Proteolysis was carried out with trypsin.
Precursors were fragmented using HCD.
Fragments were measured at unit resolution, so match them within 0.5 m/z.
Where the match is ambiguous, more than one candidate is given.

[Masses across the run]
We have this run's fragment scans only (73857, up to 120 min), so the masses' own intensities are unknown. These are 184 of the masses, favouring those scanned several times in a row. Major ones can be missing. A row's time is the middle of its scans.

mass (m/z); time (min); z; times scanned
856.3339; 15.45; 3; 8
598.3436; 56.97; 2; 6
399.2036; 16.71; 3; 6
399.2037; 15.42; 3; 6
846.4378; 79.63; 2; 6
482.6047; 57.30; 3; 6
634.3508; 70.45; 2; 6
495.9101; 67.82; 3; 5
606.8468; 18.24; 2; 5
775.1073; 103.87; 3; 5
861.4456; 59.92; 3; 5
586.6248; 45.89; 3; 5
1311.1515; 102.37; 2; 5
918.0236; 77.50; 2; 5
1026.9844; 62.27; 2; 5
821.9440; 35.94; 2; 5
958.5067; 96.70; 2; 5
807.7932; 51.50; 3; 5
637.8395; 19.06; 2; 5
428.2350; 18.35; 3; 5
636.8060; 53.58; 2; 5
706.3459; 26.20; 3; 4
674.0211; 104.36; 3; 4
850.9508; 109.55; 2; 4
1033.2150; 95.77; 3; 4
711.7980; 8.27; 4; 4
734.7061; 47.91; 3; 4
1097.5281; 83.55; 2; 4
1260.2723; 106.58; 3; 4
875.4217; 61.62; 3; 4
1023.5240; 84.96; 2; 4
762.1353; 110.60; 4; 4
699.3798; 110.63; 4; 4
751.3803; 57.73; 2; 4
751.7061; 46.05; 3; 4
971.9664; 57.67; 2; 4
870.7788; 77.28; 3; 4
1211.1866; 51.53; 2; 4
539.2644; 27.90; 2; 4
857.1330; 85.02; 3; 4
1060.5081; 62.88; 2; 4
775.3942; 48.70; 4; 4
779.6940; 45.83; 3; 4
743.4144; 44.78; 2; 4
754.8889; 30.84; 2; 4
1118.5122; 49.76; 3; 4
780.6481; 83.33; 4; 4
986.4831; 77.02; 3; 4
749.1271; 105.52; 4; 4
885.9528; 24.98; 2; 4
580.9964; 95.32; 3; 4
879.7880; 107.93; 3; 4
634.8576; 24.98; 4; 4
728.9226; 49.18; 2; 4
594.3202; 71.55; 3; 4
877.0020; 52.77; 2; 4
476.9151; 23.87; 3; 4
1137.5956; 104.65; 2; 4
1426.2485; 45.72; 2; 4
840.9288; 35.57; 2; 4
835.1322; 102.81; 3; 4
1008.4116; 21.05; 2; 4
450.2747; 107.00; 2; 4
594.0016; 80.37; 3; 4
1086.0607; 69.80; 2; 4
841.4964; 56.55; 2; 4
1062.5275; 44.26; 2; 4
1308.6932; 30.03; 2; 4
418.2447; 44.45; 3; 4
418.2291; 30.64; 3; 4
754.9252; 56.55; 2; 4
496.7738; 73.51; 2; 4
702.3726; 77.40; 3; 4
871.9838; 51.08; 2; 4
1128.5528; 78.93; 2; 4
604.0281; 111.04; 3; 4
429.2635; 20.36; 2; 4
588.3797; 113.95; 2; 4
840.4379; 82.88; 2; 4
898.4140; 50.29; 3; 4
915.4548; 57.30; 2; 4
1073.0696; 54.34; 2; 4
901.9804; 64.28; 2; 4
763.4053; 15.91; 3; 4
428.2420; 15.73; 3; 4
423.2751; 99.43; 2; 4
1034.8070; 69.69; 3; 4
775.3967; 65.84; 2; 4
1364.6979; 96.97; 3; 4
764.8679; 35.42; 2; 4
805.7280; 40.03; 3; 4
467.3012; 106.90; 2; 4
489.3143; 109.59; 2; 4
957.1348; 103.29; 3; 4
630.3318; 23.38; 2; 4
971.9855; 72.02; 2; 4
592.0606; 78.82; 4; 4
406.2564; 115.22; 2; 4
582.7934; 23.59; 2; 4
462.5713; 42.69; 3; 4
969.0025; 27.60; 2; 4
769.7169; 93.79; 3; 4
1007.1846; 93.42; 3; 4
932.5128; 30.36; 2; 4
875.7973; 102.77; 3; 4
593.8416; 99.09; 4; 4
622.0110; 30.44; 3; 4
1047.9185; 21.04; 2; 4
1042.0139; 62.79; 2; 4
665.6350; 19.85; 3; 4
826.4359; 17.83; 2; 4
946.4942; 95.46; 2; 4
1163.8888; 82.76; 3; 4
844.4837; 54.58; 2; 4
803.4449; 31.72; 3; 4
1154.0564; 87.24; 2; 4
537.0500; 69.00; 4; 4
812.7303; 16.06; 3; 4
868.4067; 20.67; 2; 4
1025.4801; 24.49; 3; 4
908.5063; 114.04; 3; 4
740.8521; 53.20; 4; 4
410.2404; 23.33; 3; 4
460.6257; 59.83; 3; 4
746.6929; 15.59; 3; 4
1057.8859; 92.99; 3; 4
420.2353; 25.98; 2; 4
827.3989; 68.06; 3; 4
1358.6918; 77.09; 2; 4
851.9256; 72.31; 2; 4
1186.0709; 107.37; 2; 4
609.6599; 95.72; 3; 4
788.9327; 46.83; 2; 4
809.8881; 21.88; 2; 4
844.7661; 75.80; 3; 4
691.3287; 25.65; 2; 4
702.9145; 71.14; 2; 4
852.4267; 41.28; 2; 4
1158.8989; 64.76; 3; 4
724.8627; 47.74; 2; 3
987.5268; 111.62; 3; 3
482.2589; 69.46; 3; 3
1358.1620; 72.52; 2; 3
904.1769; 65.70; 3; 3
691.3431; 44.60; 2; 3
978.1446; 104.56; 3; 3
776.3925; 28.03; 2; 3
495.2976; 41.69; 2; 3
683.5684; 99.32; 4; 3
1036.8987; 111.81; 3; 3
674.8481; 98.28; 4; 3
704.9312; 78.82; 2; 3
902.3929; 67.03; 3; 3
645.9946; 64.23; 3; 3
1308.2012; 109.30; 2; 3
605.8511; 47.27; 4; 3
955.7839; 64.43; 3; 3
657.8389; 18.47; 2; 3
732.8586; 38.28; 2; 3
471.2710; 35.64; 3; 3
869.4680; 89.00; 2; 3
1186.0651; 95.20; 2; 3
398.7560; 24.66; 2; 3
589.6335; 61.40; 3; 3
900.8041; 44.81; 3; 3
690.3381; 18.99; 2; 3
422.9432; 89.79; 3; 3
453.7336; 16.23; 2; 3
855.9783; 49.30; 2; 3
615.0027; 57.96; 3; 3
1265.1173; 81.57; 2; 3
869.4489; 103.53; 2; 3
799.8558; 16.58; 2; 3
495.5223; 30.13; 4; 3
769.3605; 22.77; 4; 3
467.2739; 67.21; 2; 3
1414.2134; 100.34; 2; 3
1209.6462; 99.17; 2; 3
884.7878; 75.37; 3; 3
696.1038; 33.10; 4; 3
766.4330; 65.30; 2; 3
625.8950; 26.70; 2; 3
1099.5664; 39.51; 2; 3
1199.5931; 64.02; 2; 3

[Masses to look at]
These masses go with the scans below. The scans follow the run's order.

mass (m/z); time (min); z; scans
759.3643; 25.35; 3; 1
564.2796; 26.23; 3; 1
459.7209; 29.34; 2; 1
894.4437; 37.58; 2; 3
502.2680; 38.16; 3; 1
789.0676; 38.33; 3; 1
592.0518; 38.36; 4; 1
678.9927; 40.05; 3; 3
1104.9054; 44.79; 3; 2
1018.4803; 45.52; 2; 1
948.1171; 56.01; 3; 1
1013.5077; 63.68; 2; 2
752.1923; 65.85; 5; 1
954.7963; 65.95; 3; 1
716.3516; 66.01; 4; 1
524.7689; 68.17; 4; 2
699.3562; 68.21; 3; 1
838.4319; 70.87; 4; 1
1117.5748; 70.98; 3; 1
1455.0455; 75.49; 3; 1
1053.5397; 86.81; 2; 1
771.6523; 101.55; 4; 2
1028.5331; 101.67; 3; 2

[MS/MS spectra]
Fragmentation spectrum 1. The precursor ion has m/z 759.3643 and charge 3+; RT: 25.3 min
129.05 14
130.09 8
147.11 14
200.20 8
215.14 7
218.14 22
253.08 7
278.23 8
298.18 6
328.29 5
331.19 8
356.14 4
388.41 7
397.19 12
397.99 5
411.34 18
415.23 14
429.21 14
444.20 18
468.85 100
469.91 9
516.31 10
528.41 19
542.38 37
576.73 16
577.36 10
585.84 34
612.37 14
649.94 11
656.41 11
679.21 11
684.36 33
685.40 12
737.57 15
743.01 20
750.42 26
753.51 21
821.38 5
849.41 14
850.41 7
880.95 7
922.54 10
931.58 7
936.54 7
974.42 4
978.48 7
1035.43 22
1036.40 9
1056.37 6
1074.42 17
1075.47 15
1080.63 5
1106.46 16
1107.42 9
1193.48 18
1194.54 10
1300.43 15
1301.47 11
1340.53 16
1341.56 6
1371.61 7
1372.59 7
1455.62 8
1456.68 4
Assignments: 147.11 is y1+ +K; 278.23 is y2+ +M; 415.23 is y3+ +H; 516.31 is y4+ +T; 679.21 is y5+ +Y; 849.41 is y7+ +GL; 978.48 is y8+ +E; 1035.43 is y9+ +G; 1106.46 is y10+ +A; 1193.48 is y11+ +S; 1340.53 is y12+ +F; 1455.62 is y13+ +D; 684.36 is b6+; 821.38 is b7+ +H; 411.34 is b7++; 936.54 is b8+ +D; 468.85 is b8++; 542.38 is b9++ +F; 585.84 is b10++ +S; 649.94 is b12++ +AG; 743.01 is b14++ +EG; 931.58 is b17++ +LYT; 397.19 is y3-H2O+; 576.73 is b10-H2O++; 612.37 is b11-H2O++; 922.54 is b17-H2O++; 1056.37 is b19-H2O++; 129.05 is a1+ or y1-H2O+; 753.51 is p-H2O+++; 685.40 is b6+ isotope; 850.41 is y7+ isotope; 1036.40 is y9+ isotope; 1107.42 is y10+ isotope; 1194.54 is y11+ isotope; 1341.56 is y12+ isotope; 1456.68 is y13+ isotope
Top hit: RQTLGQHDFSAGEGLYTHMK
Est. probability: 0.99

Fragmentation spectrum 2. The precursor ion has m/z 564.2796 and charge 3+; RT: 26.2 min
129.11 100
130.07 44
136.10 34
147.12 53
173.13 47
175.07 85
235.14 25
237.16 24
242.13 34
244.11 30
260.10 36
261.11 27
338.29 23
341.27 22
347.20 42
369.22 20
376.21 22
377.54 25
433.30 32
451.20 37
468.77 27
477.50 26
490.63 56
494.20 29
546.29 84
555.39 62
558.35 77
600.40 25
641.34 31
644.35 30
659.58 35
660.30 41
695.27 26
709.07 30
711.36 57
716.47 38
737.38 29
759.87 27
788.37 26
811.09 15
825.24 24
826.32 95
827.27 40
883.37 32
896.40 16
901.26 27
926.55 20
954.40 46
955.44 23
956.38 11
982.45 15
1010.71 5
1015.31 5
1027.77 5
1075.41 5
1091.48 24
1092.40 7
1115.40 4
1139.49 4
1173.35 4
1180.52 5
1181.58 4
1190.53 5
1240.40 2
Assignments: 175.07 is y1+ +R; 338.29 is y2+ +Y; 451.20 is y3+ +L; 711.36 is y5+ +ME; 826.32 is y6+ +D; 954.40 is y7+ +Q; 1091.48 is y8+ +H; 546.29 is y8++; 1190.53 is y9+ +V; 660.30 is y10++ +K; 716.47 is y11++ +L; 759.87 is y12++ +S; 788.37 is y13++ +G; 173.13 is b2+ +DG; 260.10 is b3+ +S; 600.40 is b6+ +LKV; 737.38 is b7+ +H; 369.22 is b7++; 433.30 is b8++ +Q; 490.63 is b9++ +D; 1240.40 is b11+ +ME; 468.77 is y7-H2O++; 558.35 is p-H2O+++; 136.10 is immonium Y; 827.27 is y6+ isotope; 955.44 is y7+ isotope; 1092.40 is y8+ isotope
Top hit: DGSLKVHQDMELYR
Est. probability: 0.99

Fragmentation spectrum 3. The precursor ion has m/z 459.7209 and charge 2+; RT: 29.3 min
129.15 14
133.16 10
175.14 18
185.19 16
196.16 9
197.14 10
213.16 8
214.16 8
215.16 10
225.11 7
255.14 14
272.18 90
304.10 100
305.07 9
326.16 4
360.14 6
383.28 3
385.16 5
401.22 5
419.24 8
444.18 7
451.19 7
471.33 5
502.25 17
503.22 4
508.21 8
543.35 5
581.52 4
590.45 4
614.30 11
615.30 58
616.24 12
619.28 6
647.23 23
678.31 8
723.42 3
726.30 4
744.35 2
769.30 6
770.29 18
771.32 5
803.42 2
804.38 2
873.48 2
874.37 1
Assignments: 272.18 is y2+ +PR; 419.24 is y3+ +M[+15.9949]; 385.16 is b4+; 647.23 is b6+ +DM[+15.9949]; 255.14 is y2-NH3+; 401.22 is y3-H2O+; 614.30 is y5-NH3+; 619.28 is a6+; 175.14 is y1+ or b2+
Top hit: SSIPDM[+15.9949]PR
Est. probability: 0.95

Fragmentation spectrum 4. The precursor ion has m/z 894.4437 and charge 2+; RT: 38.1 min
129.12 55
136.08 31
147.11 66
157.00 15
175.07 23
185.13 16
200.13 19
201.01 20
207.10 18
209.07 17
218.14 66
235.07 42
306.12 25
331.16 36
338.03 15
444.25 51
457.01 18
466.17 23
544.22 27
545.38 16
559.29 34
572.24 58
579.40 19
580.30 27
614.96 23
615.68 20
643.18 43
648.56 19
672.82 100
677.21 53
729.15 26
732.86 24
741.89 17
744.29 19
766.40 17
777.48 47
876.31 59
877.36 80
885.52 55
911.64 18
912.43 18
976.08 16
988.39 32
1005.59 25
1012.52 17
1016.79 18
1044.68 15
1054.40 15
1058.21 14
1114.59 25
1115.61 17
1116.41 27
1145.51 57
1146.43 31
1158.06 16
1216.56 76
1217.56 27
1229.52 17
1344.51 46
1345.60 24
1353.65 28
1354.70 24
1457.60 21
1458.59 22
Assignments: 147.11 is y1+ +K; 218.14 is y2+ +A; 331.16 is y3+ +L; 444.25 is y4+ +L; 559.29 is y5+ +D; 1145.51 is y10+; 1216.56 is y11+ +A; 1353.65 is y12+ +H; 677.21 is y12++; 741.89 is y13++ +E; 777.48 is y14++ +A; 235.07 is b2+ +YA; 306.12 is b3+ +A; 572.24 is b5+ +EH; 643.18 is b6+ +A; 744.29 is b7+ +T; 988.39 is b9+ +DE; 1116.41 is b10+ +Q; 1229.52 is b11+ +I; 1344.51 is b12+ +D; 672.82 is b12++; 1457.60 is b13+ +L; 129.12 is y1-H2O+; 200.13 is y2-H2O+; 201.01 is y2-NH3+; 912.43 is y8-NH3+; 732.86 is y13-H2O++; 207.10 is a2+; 544.22 is a5+; 885.52 is p-H2O++; 1146.43 is y10+ isotope; 1217.56 is y11+ isotope; 1345.60 is b12+ isotope; 1354.70 is y12+ isotope; 1458.59 is b13+ isotope
Top hit: YAAEHATDEQIDLLAK
Est. probability: 0.99

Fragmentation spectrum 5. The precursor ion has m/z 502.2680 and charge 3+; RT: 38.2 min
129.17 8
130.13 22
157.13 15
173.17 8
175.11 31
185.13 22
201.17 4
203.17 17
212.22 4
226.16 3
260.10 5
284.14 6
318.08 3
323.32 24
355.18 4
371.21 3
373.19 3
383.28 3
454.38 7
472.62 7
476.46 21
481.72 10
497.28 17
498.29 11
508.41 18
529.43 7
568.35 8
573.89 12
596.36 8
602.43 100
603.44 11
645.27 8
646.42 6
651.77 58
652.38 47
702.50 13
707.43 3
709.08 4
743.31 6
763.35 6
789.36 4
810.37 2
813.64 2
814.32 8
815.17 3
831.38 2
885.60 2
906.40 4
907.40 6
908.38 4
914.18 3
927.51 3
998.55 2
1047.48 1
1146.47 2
Assignments: 175.11 is y1+ +R; 645.27 is y5+; 323.32 is y5++; 831.38 is y7+ +AD; 508.41 is y9++ +AL; 1146.47 is y10+ +M; 573.89 is y10++; 602.43 is y11++ +G; 651.77 is y12++ +V; 702.50 is y13++ +T; 203.17 is b2+ +TT; 373.19 is b8++; 157.13 is y1-H2O+; 743.31 is y6-NH3+; 927.51 is y8-NH3+; 998.55 is y9-NH3+; 185.13 is b2-H2O+; 284.14 is b3-H2O+
Top hit: TTVGMALADSLNRR
Est. probability: 0.99

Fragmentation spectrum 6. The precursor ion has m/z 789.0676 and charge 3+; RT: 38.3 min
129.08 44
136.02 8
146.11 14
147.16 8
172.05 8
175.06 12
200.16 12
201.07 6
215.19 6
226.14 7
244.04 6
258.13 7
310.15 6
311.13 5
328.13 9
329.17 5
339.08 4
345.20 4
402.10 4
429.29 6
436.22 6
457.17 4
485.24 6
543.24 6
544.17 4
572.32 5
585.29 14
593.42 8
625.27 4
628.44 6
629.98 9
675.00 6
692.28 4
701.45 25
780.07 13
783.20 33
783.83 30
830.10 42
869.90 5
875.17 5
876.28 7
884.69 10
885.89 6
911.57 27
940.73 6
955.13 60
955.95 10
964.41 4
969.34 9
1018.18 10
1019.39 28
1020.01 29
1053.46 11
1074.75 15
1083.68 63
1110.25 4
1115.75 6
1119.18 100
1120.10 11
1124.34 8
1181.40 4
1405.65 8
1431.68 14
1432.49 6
Assignments: 175.06 is y1+ +R; 402.10 is y4+ +AVG; 258.13 is y5++ +L; 628.44 is y6+ +L; 572.32 is y10++; 701.45 is y13++ +GNS; 830.10 is y15++ +WA; 911.57 is y16++ +Y; 955.13 is y17++ +S; 1019.39 is y18++ +E; 1083.68 is y19++ +Q; 1119.18 is y20++ +A; 200.16 is b2+ +KA; 328.13 is b3+ +Q; 457.17 is b4+ +E; 964.41 is b8+; 1018.18 is b18++; 215.19 is y2-NH3+; 1074.75 is y19-H2O++; 310.15 is b3-H2O+; 172.05 is a2+; 429.29 is a4+; 783.20 is p-H2O+++; 136.02 is immonium Y
Top hit: KAQESYWAGNSTREELLAVGR
Est. probability: 0.99

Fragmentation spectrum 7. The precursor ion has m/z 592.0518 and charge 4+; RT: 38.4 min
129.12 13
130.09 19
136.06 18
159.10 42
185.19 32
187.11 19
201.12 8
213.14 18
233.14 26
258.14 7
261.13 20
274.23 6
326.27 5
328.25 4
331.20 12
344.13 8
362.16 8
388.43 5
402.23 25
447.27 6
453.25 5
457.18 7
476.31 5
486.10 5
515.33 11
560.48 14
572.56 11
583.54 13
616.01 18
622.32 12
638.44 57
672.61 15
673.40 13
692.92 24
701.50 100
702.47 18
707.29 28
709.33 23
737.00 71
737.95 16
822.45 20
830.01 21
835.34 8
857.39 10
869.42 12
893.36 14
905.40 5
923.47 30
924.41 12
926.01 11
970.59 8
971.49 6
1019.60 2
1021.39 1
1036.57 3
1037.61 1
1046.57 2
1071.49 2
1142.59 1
Same neutral mass as scan 6, in a different charge state and at about the same time. Recurring here: scan 6's b3+, b4+, y4+, y5++, y10++, y13++ and y15++.
Assignments: 331.20 is y3+ +VGR; 402.23 is y4+ +A; 515.33 is y5+ +L; 258.14 is y5++; 572.56 is y10++; 616.01 is y11++ +S; 701.50 is y13++ +GN; 737.00 is y14++ +A; 830.01 is y15++ +W; 328.25 is b3+ +KAQ; 457.18 is b4+ +E; 707.29 is b6+ +SY; 893.36 is b7+ +W; 447.27 is b7++; 1021.39 is b9+ +AG; 926.01 is b16++; 869.42 is b15++ or y8-NH3+; 136.06 is immonium Y; 159.10 is immonium W
Top hit: KAQESYWAGNSTREELLAVGR
Est. probability: 0.99

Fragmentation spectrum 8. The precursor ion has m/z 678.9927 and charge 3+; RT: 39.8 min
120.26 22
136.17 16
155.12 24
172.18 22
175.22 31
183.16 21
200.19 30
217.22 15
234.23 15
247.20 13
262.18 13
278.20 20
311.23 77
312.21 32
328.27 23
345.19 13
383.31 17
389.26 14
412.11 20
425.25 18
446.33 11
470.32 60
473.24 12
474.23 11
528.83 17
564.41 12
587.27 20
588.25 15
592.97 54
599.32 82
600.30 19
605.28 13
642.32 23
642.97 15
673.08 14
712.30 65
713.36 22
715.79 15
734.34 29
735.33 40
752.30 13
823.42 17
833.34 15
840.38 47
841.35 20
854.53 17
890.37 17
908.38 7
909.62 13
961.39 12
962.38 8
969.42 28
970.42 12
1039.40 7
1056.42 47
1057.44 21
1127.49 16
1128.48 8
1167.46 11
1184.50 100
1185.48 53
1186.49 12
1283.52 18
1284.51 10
Assignments: 175.22 is y1+ +R; 383.31 is y3+ +AH; 470.32 is y4+ +S; 599.32 is y5+ +E; 712.30 is y6+ +L; 840.38 is y7+ +Q; 969.42 is y8+ +E; 1056.42 is y9+ +S; 528.83 is y9++; 1127.49 is y10+ +A; 564.41 is y10++; 1184.50 is y11+ +G; 592.97 is y11++; 1283.52 is y12+ +V; 642.32 is y12++; 715.79 is y13++ +F; 854.53 is y15++ +YN; 200.19 is b2+ +QA; 328.27 is b3+ +Q; 605.28 is b5+ +YN; 752.30 is b6+ +F; 908.38 is b8+ +VG; 1039.40 is y9-NH3+; 909.62 is y16-H2O++; 311.23 is b3-NH3+; 473.24 is b4-H2O+; 587.27 is b5-H2O+; 734.34 is b6-H2O+; 735.33 is b6-NH3+; 833.34 is b7-H2O+; 890.37 is b8-H2O+; 172.18 is a2+; 823.42 is y7-NH3+ or a7+; 673.08 is p-H2O+++; 120.26 is immonium F; 136.17 is immonium Y; 600.30 is y5+ isotope; 713.36 is y6+ isotope; 841.35 is y7+ isotope; 970.42 is y8+ isotope; 1057.44 is y9+ isotope; 1128.48 is y10+ isotope; 1185.48 is y11+ isotope; 1284.51 is y12+ isotope
Top hit: QAQYNFVGASEQLESAHR
Est. probability: 0.99

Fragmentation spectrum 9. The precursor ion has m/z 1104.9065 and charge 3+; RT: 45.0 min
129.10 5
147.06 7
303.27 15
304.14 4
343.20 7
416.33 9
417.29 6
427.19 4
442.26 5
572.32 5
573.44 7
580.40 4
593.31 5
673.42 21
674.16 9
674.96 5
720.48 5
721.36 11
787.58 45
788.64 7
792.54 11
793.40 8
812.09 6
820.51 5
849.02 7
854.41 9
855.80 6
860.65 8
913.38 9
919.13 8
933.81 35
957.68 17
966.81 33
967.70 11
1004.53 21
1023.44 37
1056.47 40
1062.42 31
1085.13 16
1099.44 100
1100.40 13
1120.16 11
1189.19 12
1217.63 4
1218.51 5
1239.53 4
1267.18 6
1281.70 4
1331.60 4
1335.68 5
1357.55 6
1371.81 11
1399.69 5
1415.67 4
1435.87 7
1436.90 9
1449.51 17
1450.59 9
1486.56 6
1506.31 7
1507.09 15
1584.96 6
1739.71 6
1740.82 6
Assignments: 147.06 is y1+ +K; 303.27 is y3+ +GV; 416.33 is y4+ +I; 572.32 is y6+ +GV; 573.44 is y11++; 1739.71 is y16+; 343.20 is b3+ +EGR; 442.26 is b4+ +V; 580.40 is b10++; 673.42 is b12++ +AD; 787.58 is b14++ +ID; 1120.16 is b20++; 1399.69 is b25++; 933.81 is b25+++; 1449.51 is b26++ +V; 966.81 is b26+++; 1004.53 is b27+++ +I; 1023.44 is b28+++ +G; 1056.47 is b29+++ +V; 129.10 is y1-H2O+; 919.13 is y17-H2O++; 1740.82 is y16+ isotope
Top hit: EGRVPLHTLRADIDYNTSEAHTTYGVIGVK
Est. probability: 0.99

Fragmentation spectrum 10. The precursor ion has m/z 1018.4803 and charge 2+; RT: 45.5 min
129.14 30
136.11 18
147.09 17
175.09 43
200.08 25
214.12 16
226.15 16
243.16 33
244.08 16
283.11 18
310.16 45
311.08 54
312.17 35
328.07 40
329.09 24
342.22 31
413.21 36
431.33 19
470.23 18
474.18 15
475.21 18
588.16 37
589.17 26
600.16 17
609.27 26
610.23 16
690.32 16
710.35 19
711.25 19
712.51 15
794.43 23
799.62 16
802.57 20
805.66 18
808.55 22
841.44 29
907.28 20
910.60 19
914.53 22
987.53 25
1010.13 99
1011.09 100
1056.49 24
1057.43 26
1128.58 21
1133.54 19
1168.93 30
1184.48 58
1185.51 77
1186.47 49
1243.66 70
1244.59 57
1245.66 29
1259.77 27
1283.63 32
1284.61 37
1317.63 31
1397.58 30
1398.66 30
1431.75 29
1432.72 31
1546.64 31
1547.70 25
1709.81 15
Relative to scan 8, the neutral mass is about 0.99 Da heavier. The peaks in common include scan 8's b2+, b3+, y1+, y4+ and y6+.
Assignments: 175.09 is y1+ +R; 312.17 is y2+ +H; 470.23 is y4+ +SA; 712.51 is y6+ +LE; 841.44 is y7+ +Q[+0.9840]; 1057.43 is y9+ +SE; 1128.58 is y10+ +A; 1185.51 is y11+ +G; 1284.61 is y12+ +V; 1431.75 is y13+ +F; 200.08 is b2+ +QA; 328.07 is b3+ +Q; 310.16 is b3-H2O+; 311.08 is b3-NH3+; 474.18 is b4-NH3+; 588.16 is b5-NH3+; 136.11 is immonium Y; 1186.47 is y11+ isotope; 1432.72 is y13+ isotope
Top hit: QAQYNFVGASEQ[+0.9840]LESAHR
Est. probability: 0.95

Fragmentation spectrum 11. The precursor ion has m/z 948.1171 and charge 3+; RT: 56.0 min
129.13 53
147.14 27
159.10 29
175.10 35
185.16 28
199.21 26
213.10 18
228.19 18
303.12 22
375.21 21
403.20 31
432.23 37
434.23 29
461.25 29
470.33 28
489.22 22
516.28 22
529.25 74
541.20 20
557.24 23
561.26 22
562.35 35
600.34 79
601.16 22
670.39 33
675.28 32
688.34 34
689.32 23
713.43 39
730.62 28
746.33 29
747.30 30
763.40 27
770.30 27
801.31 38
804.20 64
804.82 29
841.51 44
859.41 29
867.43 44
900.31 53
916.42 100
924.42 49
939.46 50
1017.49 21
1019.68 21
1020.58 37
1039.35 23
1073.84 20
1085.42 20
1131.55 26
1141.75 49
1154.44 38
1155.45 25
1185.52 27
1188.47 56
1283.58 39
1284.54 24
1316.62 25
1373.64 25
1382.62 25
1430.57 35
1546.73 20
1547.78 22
Assignments: 175.10 is y1+ +R; 303.12 is y2+ +Q; 529.25 is y4+ +PE; 600.34 is y5+ +A; 713.43 is y6+ +I; 770.30 is y7+ +G; 867.43 is y8+ +P; 434.23 is y8++; 924.42 is y9+ +G; 1154.44 is y11+ +DD; 1283.58 is y12+ +E; 1382.62 is y13+ +V; 1141.75 is y20++; 561.26 is b6+; 1185.52 is b11+; 432.23 is y3+ or b5+; 747.30 is y14-NH3++ or y14-H2O++; 159.10 is immonium W; 601.16 is y5+ isotope; 1155.45 is y11+ isotope; 1284.54 is y12+ isotope
Top hit: VSSGTEPNRAWFQVEDDGPGIAPEQR
Est. probability: 0.99

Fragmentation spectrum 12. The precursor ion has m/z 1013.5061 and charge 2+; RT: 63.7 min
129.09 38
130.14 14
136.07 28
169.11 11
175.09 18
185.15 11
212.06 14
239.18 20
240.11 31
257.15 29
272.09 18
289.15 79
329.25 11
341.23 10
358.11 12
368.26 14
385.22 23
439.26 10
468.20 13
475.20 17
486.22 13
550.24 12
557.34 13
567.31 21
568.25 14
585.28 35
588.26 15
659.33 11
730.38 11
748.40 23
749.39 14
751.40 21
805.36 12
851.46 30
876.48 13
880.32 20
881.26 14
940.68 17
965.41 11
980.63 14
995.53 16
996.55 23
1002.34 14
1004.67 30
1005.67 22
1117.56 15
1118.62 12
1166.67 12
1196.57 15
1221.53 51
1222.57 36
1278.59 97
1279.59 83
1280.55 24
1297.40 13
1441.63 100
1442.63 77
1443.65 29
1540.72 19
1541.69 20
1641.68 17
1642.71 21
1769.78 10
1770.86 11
Assignments: 175.09 is y1+ +R; 289.15 is y2+ +N; 475.20 is y4+ +AD; 588.26 is y5+ +I; 751.40 is y6+ +Y; 880.32 is y7+ +E; 1221.53 is y10+ +PLM; 1278.59 is y11+ +G; 1441.63 is y12+ +Y; 1540.72 is y13+ +V; 1641.68 is y14+ +T; 1769.78 is y15+ +Q; 257.15 is b2+ +KQ; 385.22 is b3+ +Q; 486.22 is b4+ +T; 585.28 is b5+ +V; 748.40 is b6+ +Y; 805.36 is b7+ +G; 272.09 is y2-NH3+; 239.18 is b2-H2O+; 240.11 is b2-NH3+; 368.26 is b3-NH3+; 468.20 is b4-H2O+; 567.31 is b5-H2O+; 730.38 is b6-H2O+; 557.34 is a5+; 1004.67 is p-H2O++; 136.07 is immonium Y; 749.39 is b6+ isotope; 881.26 is y7+ isotope; 1222.57 is y10+ isotope; 1279.59 is y11+ isotope; 1442.63 is y12+ isotope; 1541.69 is y13+ isotope; 1642.71 is y14+ isotope; 1770.86 is y15+ isotope
Top hit: KQQTVYGPLMEYIADNR
Est. probability: 0.99

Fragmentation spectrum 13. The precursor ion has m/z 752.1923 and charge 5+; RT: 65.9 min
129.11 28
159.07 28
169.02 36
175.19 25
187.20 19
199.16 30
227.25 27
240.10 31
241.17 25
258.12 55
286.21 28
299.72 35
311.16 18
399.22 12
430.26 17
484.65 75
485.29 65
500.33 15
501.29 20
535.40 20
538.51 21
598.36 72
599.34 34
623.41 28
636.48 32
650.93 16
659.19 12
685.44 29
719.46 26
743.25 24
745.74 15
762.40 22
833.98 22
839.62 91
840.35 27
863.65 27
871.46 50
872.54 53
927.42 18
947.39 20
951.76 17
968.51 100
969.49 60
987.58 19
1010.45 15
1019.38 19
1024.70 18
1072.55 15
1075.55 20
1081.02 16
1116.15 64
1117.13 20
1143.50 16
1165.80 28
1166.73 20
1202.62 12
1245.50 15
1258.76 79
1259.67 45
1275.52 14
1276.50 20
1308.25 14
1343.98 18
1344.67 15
Assignments: 175.19 is y1+ +R; 500.33 is y4+ +VLL; 685.44 is y6+ +GQ; 871.46 is y8+ +GE; 968.51 is y9+ +P; 535.40 is y10++ +T; 1072.55 is y19++; 286.21 is b2+ +WV; 399.22 is b3+ +L; 947.39 is b8+; 1075.55 is b10+ +GA; 538.51 is b10++; 636.48 is b12++ +PV; 1143.50 is b20++; 1258.76 is b22++ +DD; 839.62 is b22+++; 1308.25 is b23++ +V; 872.54 is b23+++; 1343.98 is b24++ +A; 987.58 is b9-NH3+; 258.12 is a2+; 159.07 is immonium W; 969.49 is y9+ isotope
Top hit: WVLASRPHGAPVPENFRLEEDDVATPGEGQVLLR picked at isotope +2
Est. probability: 0.85
Lower-ranked matches: anything else, 0.15

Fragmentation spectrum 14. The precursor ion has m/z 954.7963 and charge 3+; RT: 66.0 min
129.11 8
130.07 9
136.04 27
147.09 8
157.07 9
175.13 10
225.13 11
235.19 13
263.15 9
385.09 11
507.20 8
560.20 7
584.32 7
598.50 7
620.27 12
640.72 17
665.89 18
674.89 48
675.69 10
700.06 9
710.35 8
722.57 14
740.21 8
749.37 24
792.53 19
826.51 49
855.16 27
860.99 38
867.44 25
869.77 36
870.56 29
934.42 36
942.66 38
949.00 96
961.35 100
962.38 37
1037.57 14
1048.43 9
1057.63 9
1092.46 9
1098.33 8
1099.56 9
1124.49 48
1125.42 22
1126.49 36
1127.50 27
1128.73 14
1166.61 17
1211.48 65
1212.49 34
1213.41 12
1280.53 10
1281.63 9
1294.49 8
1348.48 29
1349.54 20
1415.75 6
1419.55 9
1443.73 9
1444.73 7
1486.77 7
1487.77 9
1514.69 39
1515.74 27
Assignments: 175.13 is y1+ +R; 507.20 is y5+; 620.27 is y6+ +L; 749.37 is y7+ +E; 961.35 is y9+ +PD; 1124.49 is y10+ +Y; 1211.48 is y11+ +S; 1348.48 is y12+ +H; 674.89 is y12++; 1419.55 is y13+ +A; 710.35 is y13++; 855.16 is y23+++; 867.44 is b8+; 1037.57 is b10+ +GL; 1166.61 is b11+ +E; 584.32 is b11++; 1280.53 is b12+ +N; 640.72 is b12++; 1443.73 is b13+ +Y; 722.57 is b13++; 1514.69 is b14+ +A; 826.51 is b15++ +H; 869.77 is b16++ +S; 1057.63 is b19++ +YPD; 560.20 is y15-H2O+++; 860.99 is b16-H2O++; 942.66 is b17-H2O++; 1415.75 is a13+; 1486.77 is a14+; 157.07 is a2+ or y1-H2O+; 665.89 is y18+++ or y12-H2O++; 1048.43 is y19++ or b19-H2O++; 949.00 is p-H2O+++; 136.04 is immonium Y; 962.38 is y9+ isotope; 1125.42 is y10+ isotope; 1212.49 is y11+ isotope; 1281.63 is b12+ isotope; 1349.54 is y12+ isotope; 1444.73 is b13+ isotope; 1515.74 is b14+ isotope
Top hit: ALDALRQVGLENYAHSYPDELSGGMR
Est. probability: 0.99

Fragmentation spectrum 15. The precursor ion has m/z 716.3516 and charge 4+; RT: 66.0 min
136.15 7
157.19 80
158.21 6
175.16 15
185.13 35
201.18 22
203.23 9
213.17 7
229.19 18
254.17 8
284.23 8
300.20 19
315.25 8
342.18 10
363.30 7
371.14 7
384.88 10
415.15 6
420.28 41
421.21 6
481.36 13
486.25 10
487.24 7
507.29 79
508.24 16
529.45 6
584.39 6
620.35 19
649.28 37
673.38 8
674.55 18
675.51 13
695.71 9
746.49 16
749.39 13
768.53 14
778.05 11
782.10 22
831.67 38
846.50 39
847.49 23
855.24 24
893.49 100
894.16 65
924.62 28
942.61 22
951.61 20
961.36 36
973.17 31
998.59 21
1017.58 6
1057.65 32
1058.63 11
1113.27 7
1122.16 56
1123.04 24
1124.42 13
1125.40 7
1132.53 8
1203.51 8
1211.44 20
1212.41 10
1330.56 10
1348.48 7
The same neutral mass as scan 14, at another charge and at about the same time. Shared peaks include scan 14's y1+, y5+, y6+, y7+, y9+, y10+, y11+ and y23+++.
Assignments: 175.16 is y1+ +R; 363.30 is y3+ +GM; 420.28 is y4+ +G; 507.29 is y5+ +S; 254.17 is y5++; 620.35 is y6+ +L; 749.39 is y7+ +E; 961.36 is y9+ +PD; 481.36 is y9++; 1124.42 is y10+ +Y; 1211.44 is y11+ +S; 998.59 is y18++; 831.67 is y22+++; 855.24 is y23+++ +A; 893.49 is y24+++ +D; 185.13 is b2+ +AL; 300.20 is b3+ +D; 371.14 is b4+ +A; 768.53 is b7+ +LRQ; 384.88 is b7++; 924.62 is b9+ +VG; 951.61 is b17++; 1057.65 is b19++ +PD; 1122.16 is b20++ +E; 942.61 is b17-H2O++; 1113.27 is b20-H2O++; 157.19 is a2+ or y1-H2O+; 1330.56 is y12-H2O+ or y24-H2O++; 136.15 is immonium Y; 421.21 is y4+ isotope; 508.24 is y5+ isotope; 1125.40 is y10+ isotope; 1212.41 is y11+ isotope
Top hit: ALDALRQVGLENYAHSYPDELSGGMR
Est. probability: 0.99

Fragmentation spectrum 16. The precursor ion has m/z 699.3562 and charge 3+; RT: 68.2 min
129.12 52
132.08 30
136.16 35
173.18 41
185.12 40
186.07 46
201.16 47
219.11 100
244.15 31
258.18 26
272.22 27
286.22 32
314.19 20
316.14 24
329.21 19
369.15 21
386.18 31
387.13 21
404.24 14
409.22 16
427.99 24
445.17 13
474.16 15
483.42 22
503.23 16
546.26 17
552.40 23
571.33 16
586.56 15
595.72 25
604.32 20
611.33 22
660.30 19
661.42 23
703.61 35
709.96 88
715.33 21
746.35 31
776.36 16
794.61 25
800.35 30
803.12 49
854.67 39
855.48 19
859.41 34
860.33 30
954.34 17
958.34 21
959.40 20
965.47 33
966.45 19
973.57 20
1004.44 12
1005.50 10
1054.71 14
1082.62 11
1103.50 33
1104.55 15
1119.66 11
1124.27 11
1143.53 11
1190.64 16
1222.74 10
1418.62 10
Assignments: 272.22 is y2+ +PR; 409.22 is y3+ +H; 546.26 is y4+ +H; 746.35 is y6+ +SL; 859.41 is y7+ +L; 1103.50 is y9+ +PF; 552.40 is y9++; 1190.64 is y10+ +S; 595.72 is y10++; 661.42 is y11++ +M; 1418.62 is y12+ +P; 709.96 is y12++; 803.12 is y13++ +W; 129.12 is b2+ +AG; 329.21 is b4+ +SL; 776.36 is b14++; 474.16 is b5-H2O+; 660.30 is b6-H2O+; 136.16 is immonium Y; 1104.55 is y9+ isotope
Top hit: AGSLYWPMSPFLSLHHPR
Est. probability: 0.99

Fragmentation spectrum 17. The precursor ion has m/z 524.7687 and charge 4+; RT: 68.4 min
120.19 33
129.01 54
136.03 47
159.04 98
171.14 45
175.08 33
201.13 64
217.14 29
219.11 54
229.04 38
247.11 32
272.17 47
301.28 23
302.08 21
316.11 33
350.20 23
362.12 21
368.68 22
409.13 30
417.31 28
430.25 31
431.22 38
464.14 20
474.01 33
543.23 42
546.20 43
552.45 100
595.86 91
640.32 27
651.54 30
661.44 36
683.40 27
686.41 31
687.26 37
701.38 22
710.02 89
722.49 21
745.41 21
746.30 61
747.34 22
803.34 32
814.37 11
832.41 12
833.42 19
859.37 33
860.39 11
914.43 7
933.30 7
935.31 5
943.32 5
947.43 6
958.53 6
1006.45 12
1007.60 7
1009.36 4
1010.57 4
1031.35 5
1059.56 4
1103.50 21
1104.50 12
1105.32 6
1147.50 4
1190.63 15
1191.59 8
The same neutral mass as scan 16, at another charge and at about the same time. Recurring here: scan 16's y7+, y9+, y9++, y10+, y10++, y11++, y12++ and y13++.
Assignments: 175.08 is y1+ +R; 272.17 is y2+ +P; 409.13 is y3+ +H; 546.20 is y4+ +H; 746.30 is y6+ +SL; 859.37 is y7+ +L; 430.25 is y7++; 1006.45 is y8+ +F; 1103.50 is y9+ +P; 552.45 is y9++; 368.68 is y9+++; 1190.63 is y10+ +S; 595.86 is y10++; 661.44 is y11++ +M; 710.02 is y12++ +P; 803.34 is y13++ +W; 129.01 is b2+ +AG; 464.14 is a5+; 120.19 is immonium F; 136.03 is immonium Y; 159.04 is immonium W; 860.39 is y7+ isotope; 1007.60 is y8+ isotope; 1104.50 is y9+ isotope; 1191.59 is y10+ isotope
Top hit: AGSLYWPMSPFLSLHHPR
Est. probability: 0.99

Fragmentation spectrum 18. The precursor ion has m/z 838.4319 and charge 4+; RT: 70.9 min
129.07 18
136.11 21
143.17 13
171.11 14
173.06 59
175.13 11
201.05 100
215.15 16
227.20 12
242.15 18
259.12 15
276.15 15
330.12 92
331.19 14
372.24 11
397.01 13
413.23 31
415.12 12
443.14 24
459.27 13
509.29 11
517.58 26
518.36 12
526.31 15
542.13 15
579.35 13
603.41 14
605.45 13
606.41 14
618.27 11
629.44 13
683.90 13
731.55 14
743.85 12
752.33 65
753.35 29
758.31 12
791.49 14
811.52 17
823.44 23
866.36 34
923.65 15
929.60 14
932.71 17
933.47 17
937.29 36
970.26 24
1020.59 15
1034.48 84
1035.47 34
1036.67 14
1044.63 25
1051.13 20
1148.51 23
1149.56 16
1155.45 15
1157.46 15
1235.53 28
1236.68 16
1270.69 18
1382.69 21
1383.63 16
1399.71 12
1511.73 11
Assignments: 276.15 is y2+ +EK; 413.23 is y3+ +H; 526.31 is y4+ +I; 752.33 is y6+ +PE; 866.36 is y7+ +N; 1034.48 is y9+ +PA; 1148.51 is y10+ +N; 1235.53 is y11+ +S; 618.27 is y11++; 1382.69 is y12+ +F; 933.47 is y16++; 970.26 is y25+++; 1511.73 is y26++ +I; 1051.13 is y27+++ +E; 201.05 is b2+ +AE; 330.12 is b3+ +E; 443.14 is b4+ +I; 542.13 is b5+ +V; 743.85 is b13++; 129.07 is y1-H2O+; 259.12 is y2-NH3+; 791.49 is b14-H2O++; 173.06 is a2+; 415.12 is a4+; 937.29 is y8+ or y24+++; 136.11 is immonium Y; 753.35 is y6+ isotope; 1035.47 is y9+ isotope; 1149.56 is y10+ isotope; 1236.68 is y11+ isotope; 1383.63 is y12+ isotope
Top hit: AEEIVASNPEK[+42.0106]YLLLQQFSNPANPEIHEK
Est. probability: 0.65
Lower-ranked matches: anything else, 0.35

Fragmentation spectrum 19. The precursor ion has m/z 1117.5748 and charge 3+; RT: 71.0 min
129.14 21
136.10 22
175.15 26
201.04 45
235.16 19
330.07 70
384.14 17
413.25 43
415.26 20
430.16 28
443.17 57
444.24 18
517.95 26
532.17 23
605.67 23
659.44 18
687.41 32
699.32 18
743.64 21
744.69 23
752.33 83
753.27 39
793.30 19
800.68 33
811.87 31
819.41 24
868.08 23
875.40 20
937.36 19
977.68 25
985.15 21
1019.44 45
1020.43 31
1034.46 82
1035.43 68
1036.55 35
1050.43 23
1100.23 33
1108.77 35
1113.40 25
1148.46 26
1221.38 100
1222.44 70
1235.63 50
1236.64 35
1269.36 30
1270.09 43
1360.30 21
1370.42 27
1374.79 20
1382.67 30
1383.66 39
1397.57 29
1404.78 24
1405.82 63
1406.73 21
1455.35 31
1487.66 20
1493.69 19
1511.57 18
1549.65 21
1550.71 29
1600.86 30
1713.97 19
Assignments: 413.25 is y3+ +HEK; 752.33 is y6+ +PEI; 937.36 is y8+ +AN; 1034.46 is y9+ +P; 517.95 is y9++; 1148.46 is y10+ +N; 1235.63 is y11+ +S; 1382.67 is y12+ +F; 1269.36 is y21++; 1511.57 is y26++; 201.04 is b2+ +AE; 330.07 is b3+ +E; 443.17 is b4+ +I; 605.67 is b11++; 687.41 is b12++ +Y; 800.68 is b14++ +LL; 985.15 is b17++ +LQQ; 129.14 is y1-H2O+; 1493.69 is y13-NH3+; 415.26 is a4+; 136.10 is immonium Y; 444.24 is b4+ isotope; 753.27 is y6+ isotope; 1035.43 is y9+ isotope; 1236.64 is y11+ isotope
Top hit: AEEIVASNPEK[+42.0470]YLLLQQFSNPANPEIHEK
Est. probability: 0.85
Lower-ranked matches: anything else, 0.15

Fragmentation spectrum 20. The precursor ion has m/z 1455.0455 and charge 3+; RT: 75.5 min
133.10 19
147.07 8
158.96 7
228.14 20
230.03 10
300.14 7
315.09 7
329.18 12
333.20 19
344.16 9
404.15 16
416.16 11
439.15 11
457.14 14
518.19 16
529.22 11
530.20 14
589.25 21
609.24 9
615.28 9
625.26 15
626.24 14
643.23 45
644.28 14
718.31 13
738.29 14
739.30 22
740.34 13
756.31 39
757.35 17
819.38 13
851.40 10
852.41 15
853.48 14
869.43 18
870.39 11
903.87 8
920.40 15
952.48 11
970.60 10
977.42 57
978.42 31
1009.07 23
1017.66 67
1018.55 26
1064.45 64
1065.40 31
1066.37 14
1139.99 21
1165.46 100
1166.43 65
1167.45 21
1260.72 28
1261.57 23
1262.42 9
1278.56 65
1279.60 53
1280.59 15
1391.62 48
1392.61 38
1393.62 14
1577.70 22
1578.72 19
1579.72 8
Assignments: none
Top hit: not identified

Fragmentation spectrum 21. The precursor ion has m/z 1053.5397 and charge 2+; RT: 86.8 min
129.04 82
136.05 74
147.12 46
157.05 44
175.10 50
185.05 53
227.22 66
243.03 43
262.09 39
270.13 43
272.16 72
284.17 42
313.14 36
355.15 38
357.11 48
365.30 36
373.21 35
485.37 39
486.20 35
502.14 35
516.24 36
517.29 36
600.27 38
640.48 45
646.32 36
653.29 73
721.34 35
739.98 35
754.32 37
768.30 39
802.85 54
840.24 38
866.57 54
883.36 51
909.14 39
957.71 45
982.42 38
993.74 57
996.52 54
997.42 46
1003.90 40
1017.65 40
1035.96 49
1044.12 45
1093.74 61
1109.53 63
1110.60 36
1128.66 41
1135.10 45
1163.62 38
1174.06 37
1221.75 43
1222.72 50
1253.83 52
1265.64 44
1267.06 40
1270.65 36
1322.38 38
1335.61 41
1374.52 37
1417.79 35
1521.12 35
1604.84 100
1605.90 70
Assignments: 175.10 is y1+ +R; 516.24 is y4+ +PML; 653.29 is y5+ +H; 768.30 is y6+ +D; 883.36 is y7+ +D; 996.52 is y8+ +I; 1109.53 is y9+ +L; 1222.72 is y10+ +L; 1335.61 is y11+ +I; 1604.84 is y14+ +PAT; 802.85 is y14++; 373.21 is b3+ +[+43.0058]-SNQ; 502.14 is b4+ +E; 157.05 is y1-H2O+; 270.13 is y2-H2O+; 754.32 is y13++ or b7-NH3+; 1605.90 is y14+ isotope
Top hit: [+43.0058]-SNQEPATILLIDDHPMLR
Est. probability: 0.85
Lower-ranked matches: anything else, 0.15

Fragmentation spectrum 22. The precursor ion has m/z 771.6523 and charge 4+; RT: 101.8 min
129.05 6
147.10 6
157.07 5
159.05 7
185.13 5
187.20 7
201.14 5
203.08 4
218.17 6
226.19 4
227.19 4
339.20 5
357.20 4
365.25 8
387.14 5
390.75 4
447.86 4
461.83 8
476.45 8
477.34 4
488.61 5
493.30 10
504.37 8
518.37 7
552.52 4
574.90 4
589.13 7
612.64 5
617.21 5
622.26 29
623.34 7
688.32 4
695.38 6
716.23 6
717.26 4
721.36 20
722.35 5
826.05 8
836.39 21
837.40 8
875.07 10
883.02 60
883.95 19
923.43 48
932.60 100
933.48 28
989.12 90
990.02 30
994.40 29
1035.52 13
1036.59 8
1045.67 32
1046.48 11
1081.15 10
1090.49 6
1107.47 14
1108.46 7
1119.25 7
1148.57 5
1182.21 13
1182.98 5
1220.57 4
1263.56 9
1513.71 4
Assignments: 147.10 is y1+ +K; 218.17 is y2+ +A; 365.25 is y3+ +F; 493.30 is y4+ +Q; 622.26 is y5+ +E; 721.36 is y6+ +V; 836.39 is y7+ +D; 923.43 is y8+ +S; 994.40 is y9+ +A; 1107.47 is y10+ +L; 1220.57 is y11+ +L; 695.38 is b5+; 461.83 is b7++ +LN; 1035.52 is b8+ +L; 1148.57 is b9+ +L; 574.90 is b9++; 1263.56 is b10+ +D; 1513.71 is b12+ +YS; 826.05 is b13++ +H; 883.02 is b14++ +N; 932.60 is b15++ +V; 989.12 is b16++ +L; 1045.67 is b17++ +L; 1081.15 is b18++ +A; 1182.21 is b20++ +SD; 129.05 is y1-H2O+; 201.14 is y2-NH3+; 1090.49 is y10-NH3+; 623.34 is y5+ isotope; 722.35 is y6+ isotope; 837.40 is y7+ isotope; 1036.59 is b8+ isotope; 1108.46 is y10+ isotope
Top hit: IFDRYLNLLDYSHNVLLASDVEQFAK
Est. probability: 0.99

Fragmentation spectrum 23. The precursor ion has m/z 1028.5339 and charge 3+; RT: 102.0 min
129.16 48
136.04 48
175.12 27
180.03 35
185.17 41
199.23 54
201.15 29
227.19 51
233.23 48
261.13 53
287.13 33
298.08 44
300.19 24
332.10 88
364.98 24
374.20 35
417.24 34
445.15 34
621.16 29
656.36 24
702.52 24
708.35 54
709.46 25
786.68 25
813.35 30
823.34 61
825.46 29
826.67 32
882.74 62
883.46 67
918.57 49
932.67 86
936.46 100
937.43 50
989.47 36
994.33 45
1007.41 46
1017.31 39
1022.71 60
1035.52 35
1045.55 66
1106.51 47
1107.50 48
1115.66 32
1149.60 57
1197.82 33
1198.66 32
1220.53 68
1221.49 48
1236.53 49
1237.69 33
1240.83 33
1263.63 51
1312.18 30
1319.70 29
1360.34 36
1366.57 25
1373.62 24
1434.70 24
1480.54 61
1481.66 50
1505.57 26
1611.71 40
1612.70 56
The same neutral mass as scan 22, in a different charge state and at about the same time. Recurring here: that scan's b14++, b15++, b16++, b17++, y3+, y9+, y10+ and y11+.
Assignments: 364.98 is y3+ +FAK; 994.33 is y9+; 1107.50 is y10+ +L; 1220.53 is y11+ +L; 1319.70 is y12+ +V; 261.13 is b2+ +IF; 1035.52 is b8+; 1263.63 is b10+ +LD; 882.74 is b14++; 932.67 is b15++ +V; 989.47 is b16++ +L; 1045.55 is b17++ +L; 1360.34 is b23++; 201.15 is y2-NH3+; 233.23 is a2+; 1022.71 is p-H2O+++; 136.04 is immonium Y; 1221.49 is y11+ isotope
Top hit: IFDRYLNLLDYSHNVLLASDVEQFAK
Est. probability: 0.90

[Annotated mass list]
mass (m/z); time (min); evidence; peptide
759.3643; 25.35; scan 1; RQTLGQHDFSAGEGLYTHMK
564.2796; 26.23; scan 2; DGSLKVHQDMELYR
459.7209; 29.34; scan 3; SSIPDM[+15.9949]PR
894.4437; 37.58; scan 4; YAAEHATDEQIDLLAK
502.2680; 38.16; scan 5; TTVGMALADSLNRR
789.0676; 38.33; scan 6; KAQESYWAGNSTREELLAVGR
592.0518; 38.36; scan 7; KAQESYWAGNSTREELLAVGR
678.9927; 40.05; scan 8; QAQYNFVGASEQLESAHR
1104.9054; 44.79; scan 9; EGRVPLHTLRADIDYNTSEAHTTYGVIGVK
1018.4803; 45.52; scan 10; QAQYNFVGASEQ[+0.9840]LESAHR
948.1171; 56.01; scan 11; VSSGTEPNRAWFQVEDDGPGIAPEQR
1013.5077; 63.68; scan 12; KQQTVYGPLMEYIADNR
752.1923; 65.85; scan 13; WVLASRPHGAPVPENFRLEEDDVATPGEGQVLLR picked at isotope +2
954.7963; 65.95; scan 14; ALDALRQVGLENYAHSYPDELSGGMR
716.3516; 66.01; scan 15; ALDALRQVGLENYAHSYPDELSGGMR
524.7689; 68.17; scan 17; AGSLYWPMSPFLSLHHPR
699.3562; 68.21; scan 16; AGSLYWPMSPFLSLHHPR
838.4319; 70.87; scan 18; AEEIVASNPEK[+42.0106]YLLLQQFSNPANPEIHEK (uncertain)
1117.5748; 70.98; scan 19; AEEIVASNPEK[+42.0470]YLLLQQFSNPANPEIHEK
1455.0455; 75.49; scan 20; unassigned
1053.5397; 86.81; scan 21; [+43.0058]-SNQEPATILLIDDHPMLR
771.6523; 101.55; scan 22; IFDRYLNLLDYSHNVLLASDVEQFAK
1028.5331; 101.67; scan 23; IFDRYLNLLDYSHNVLLASDVEQFAK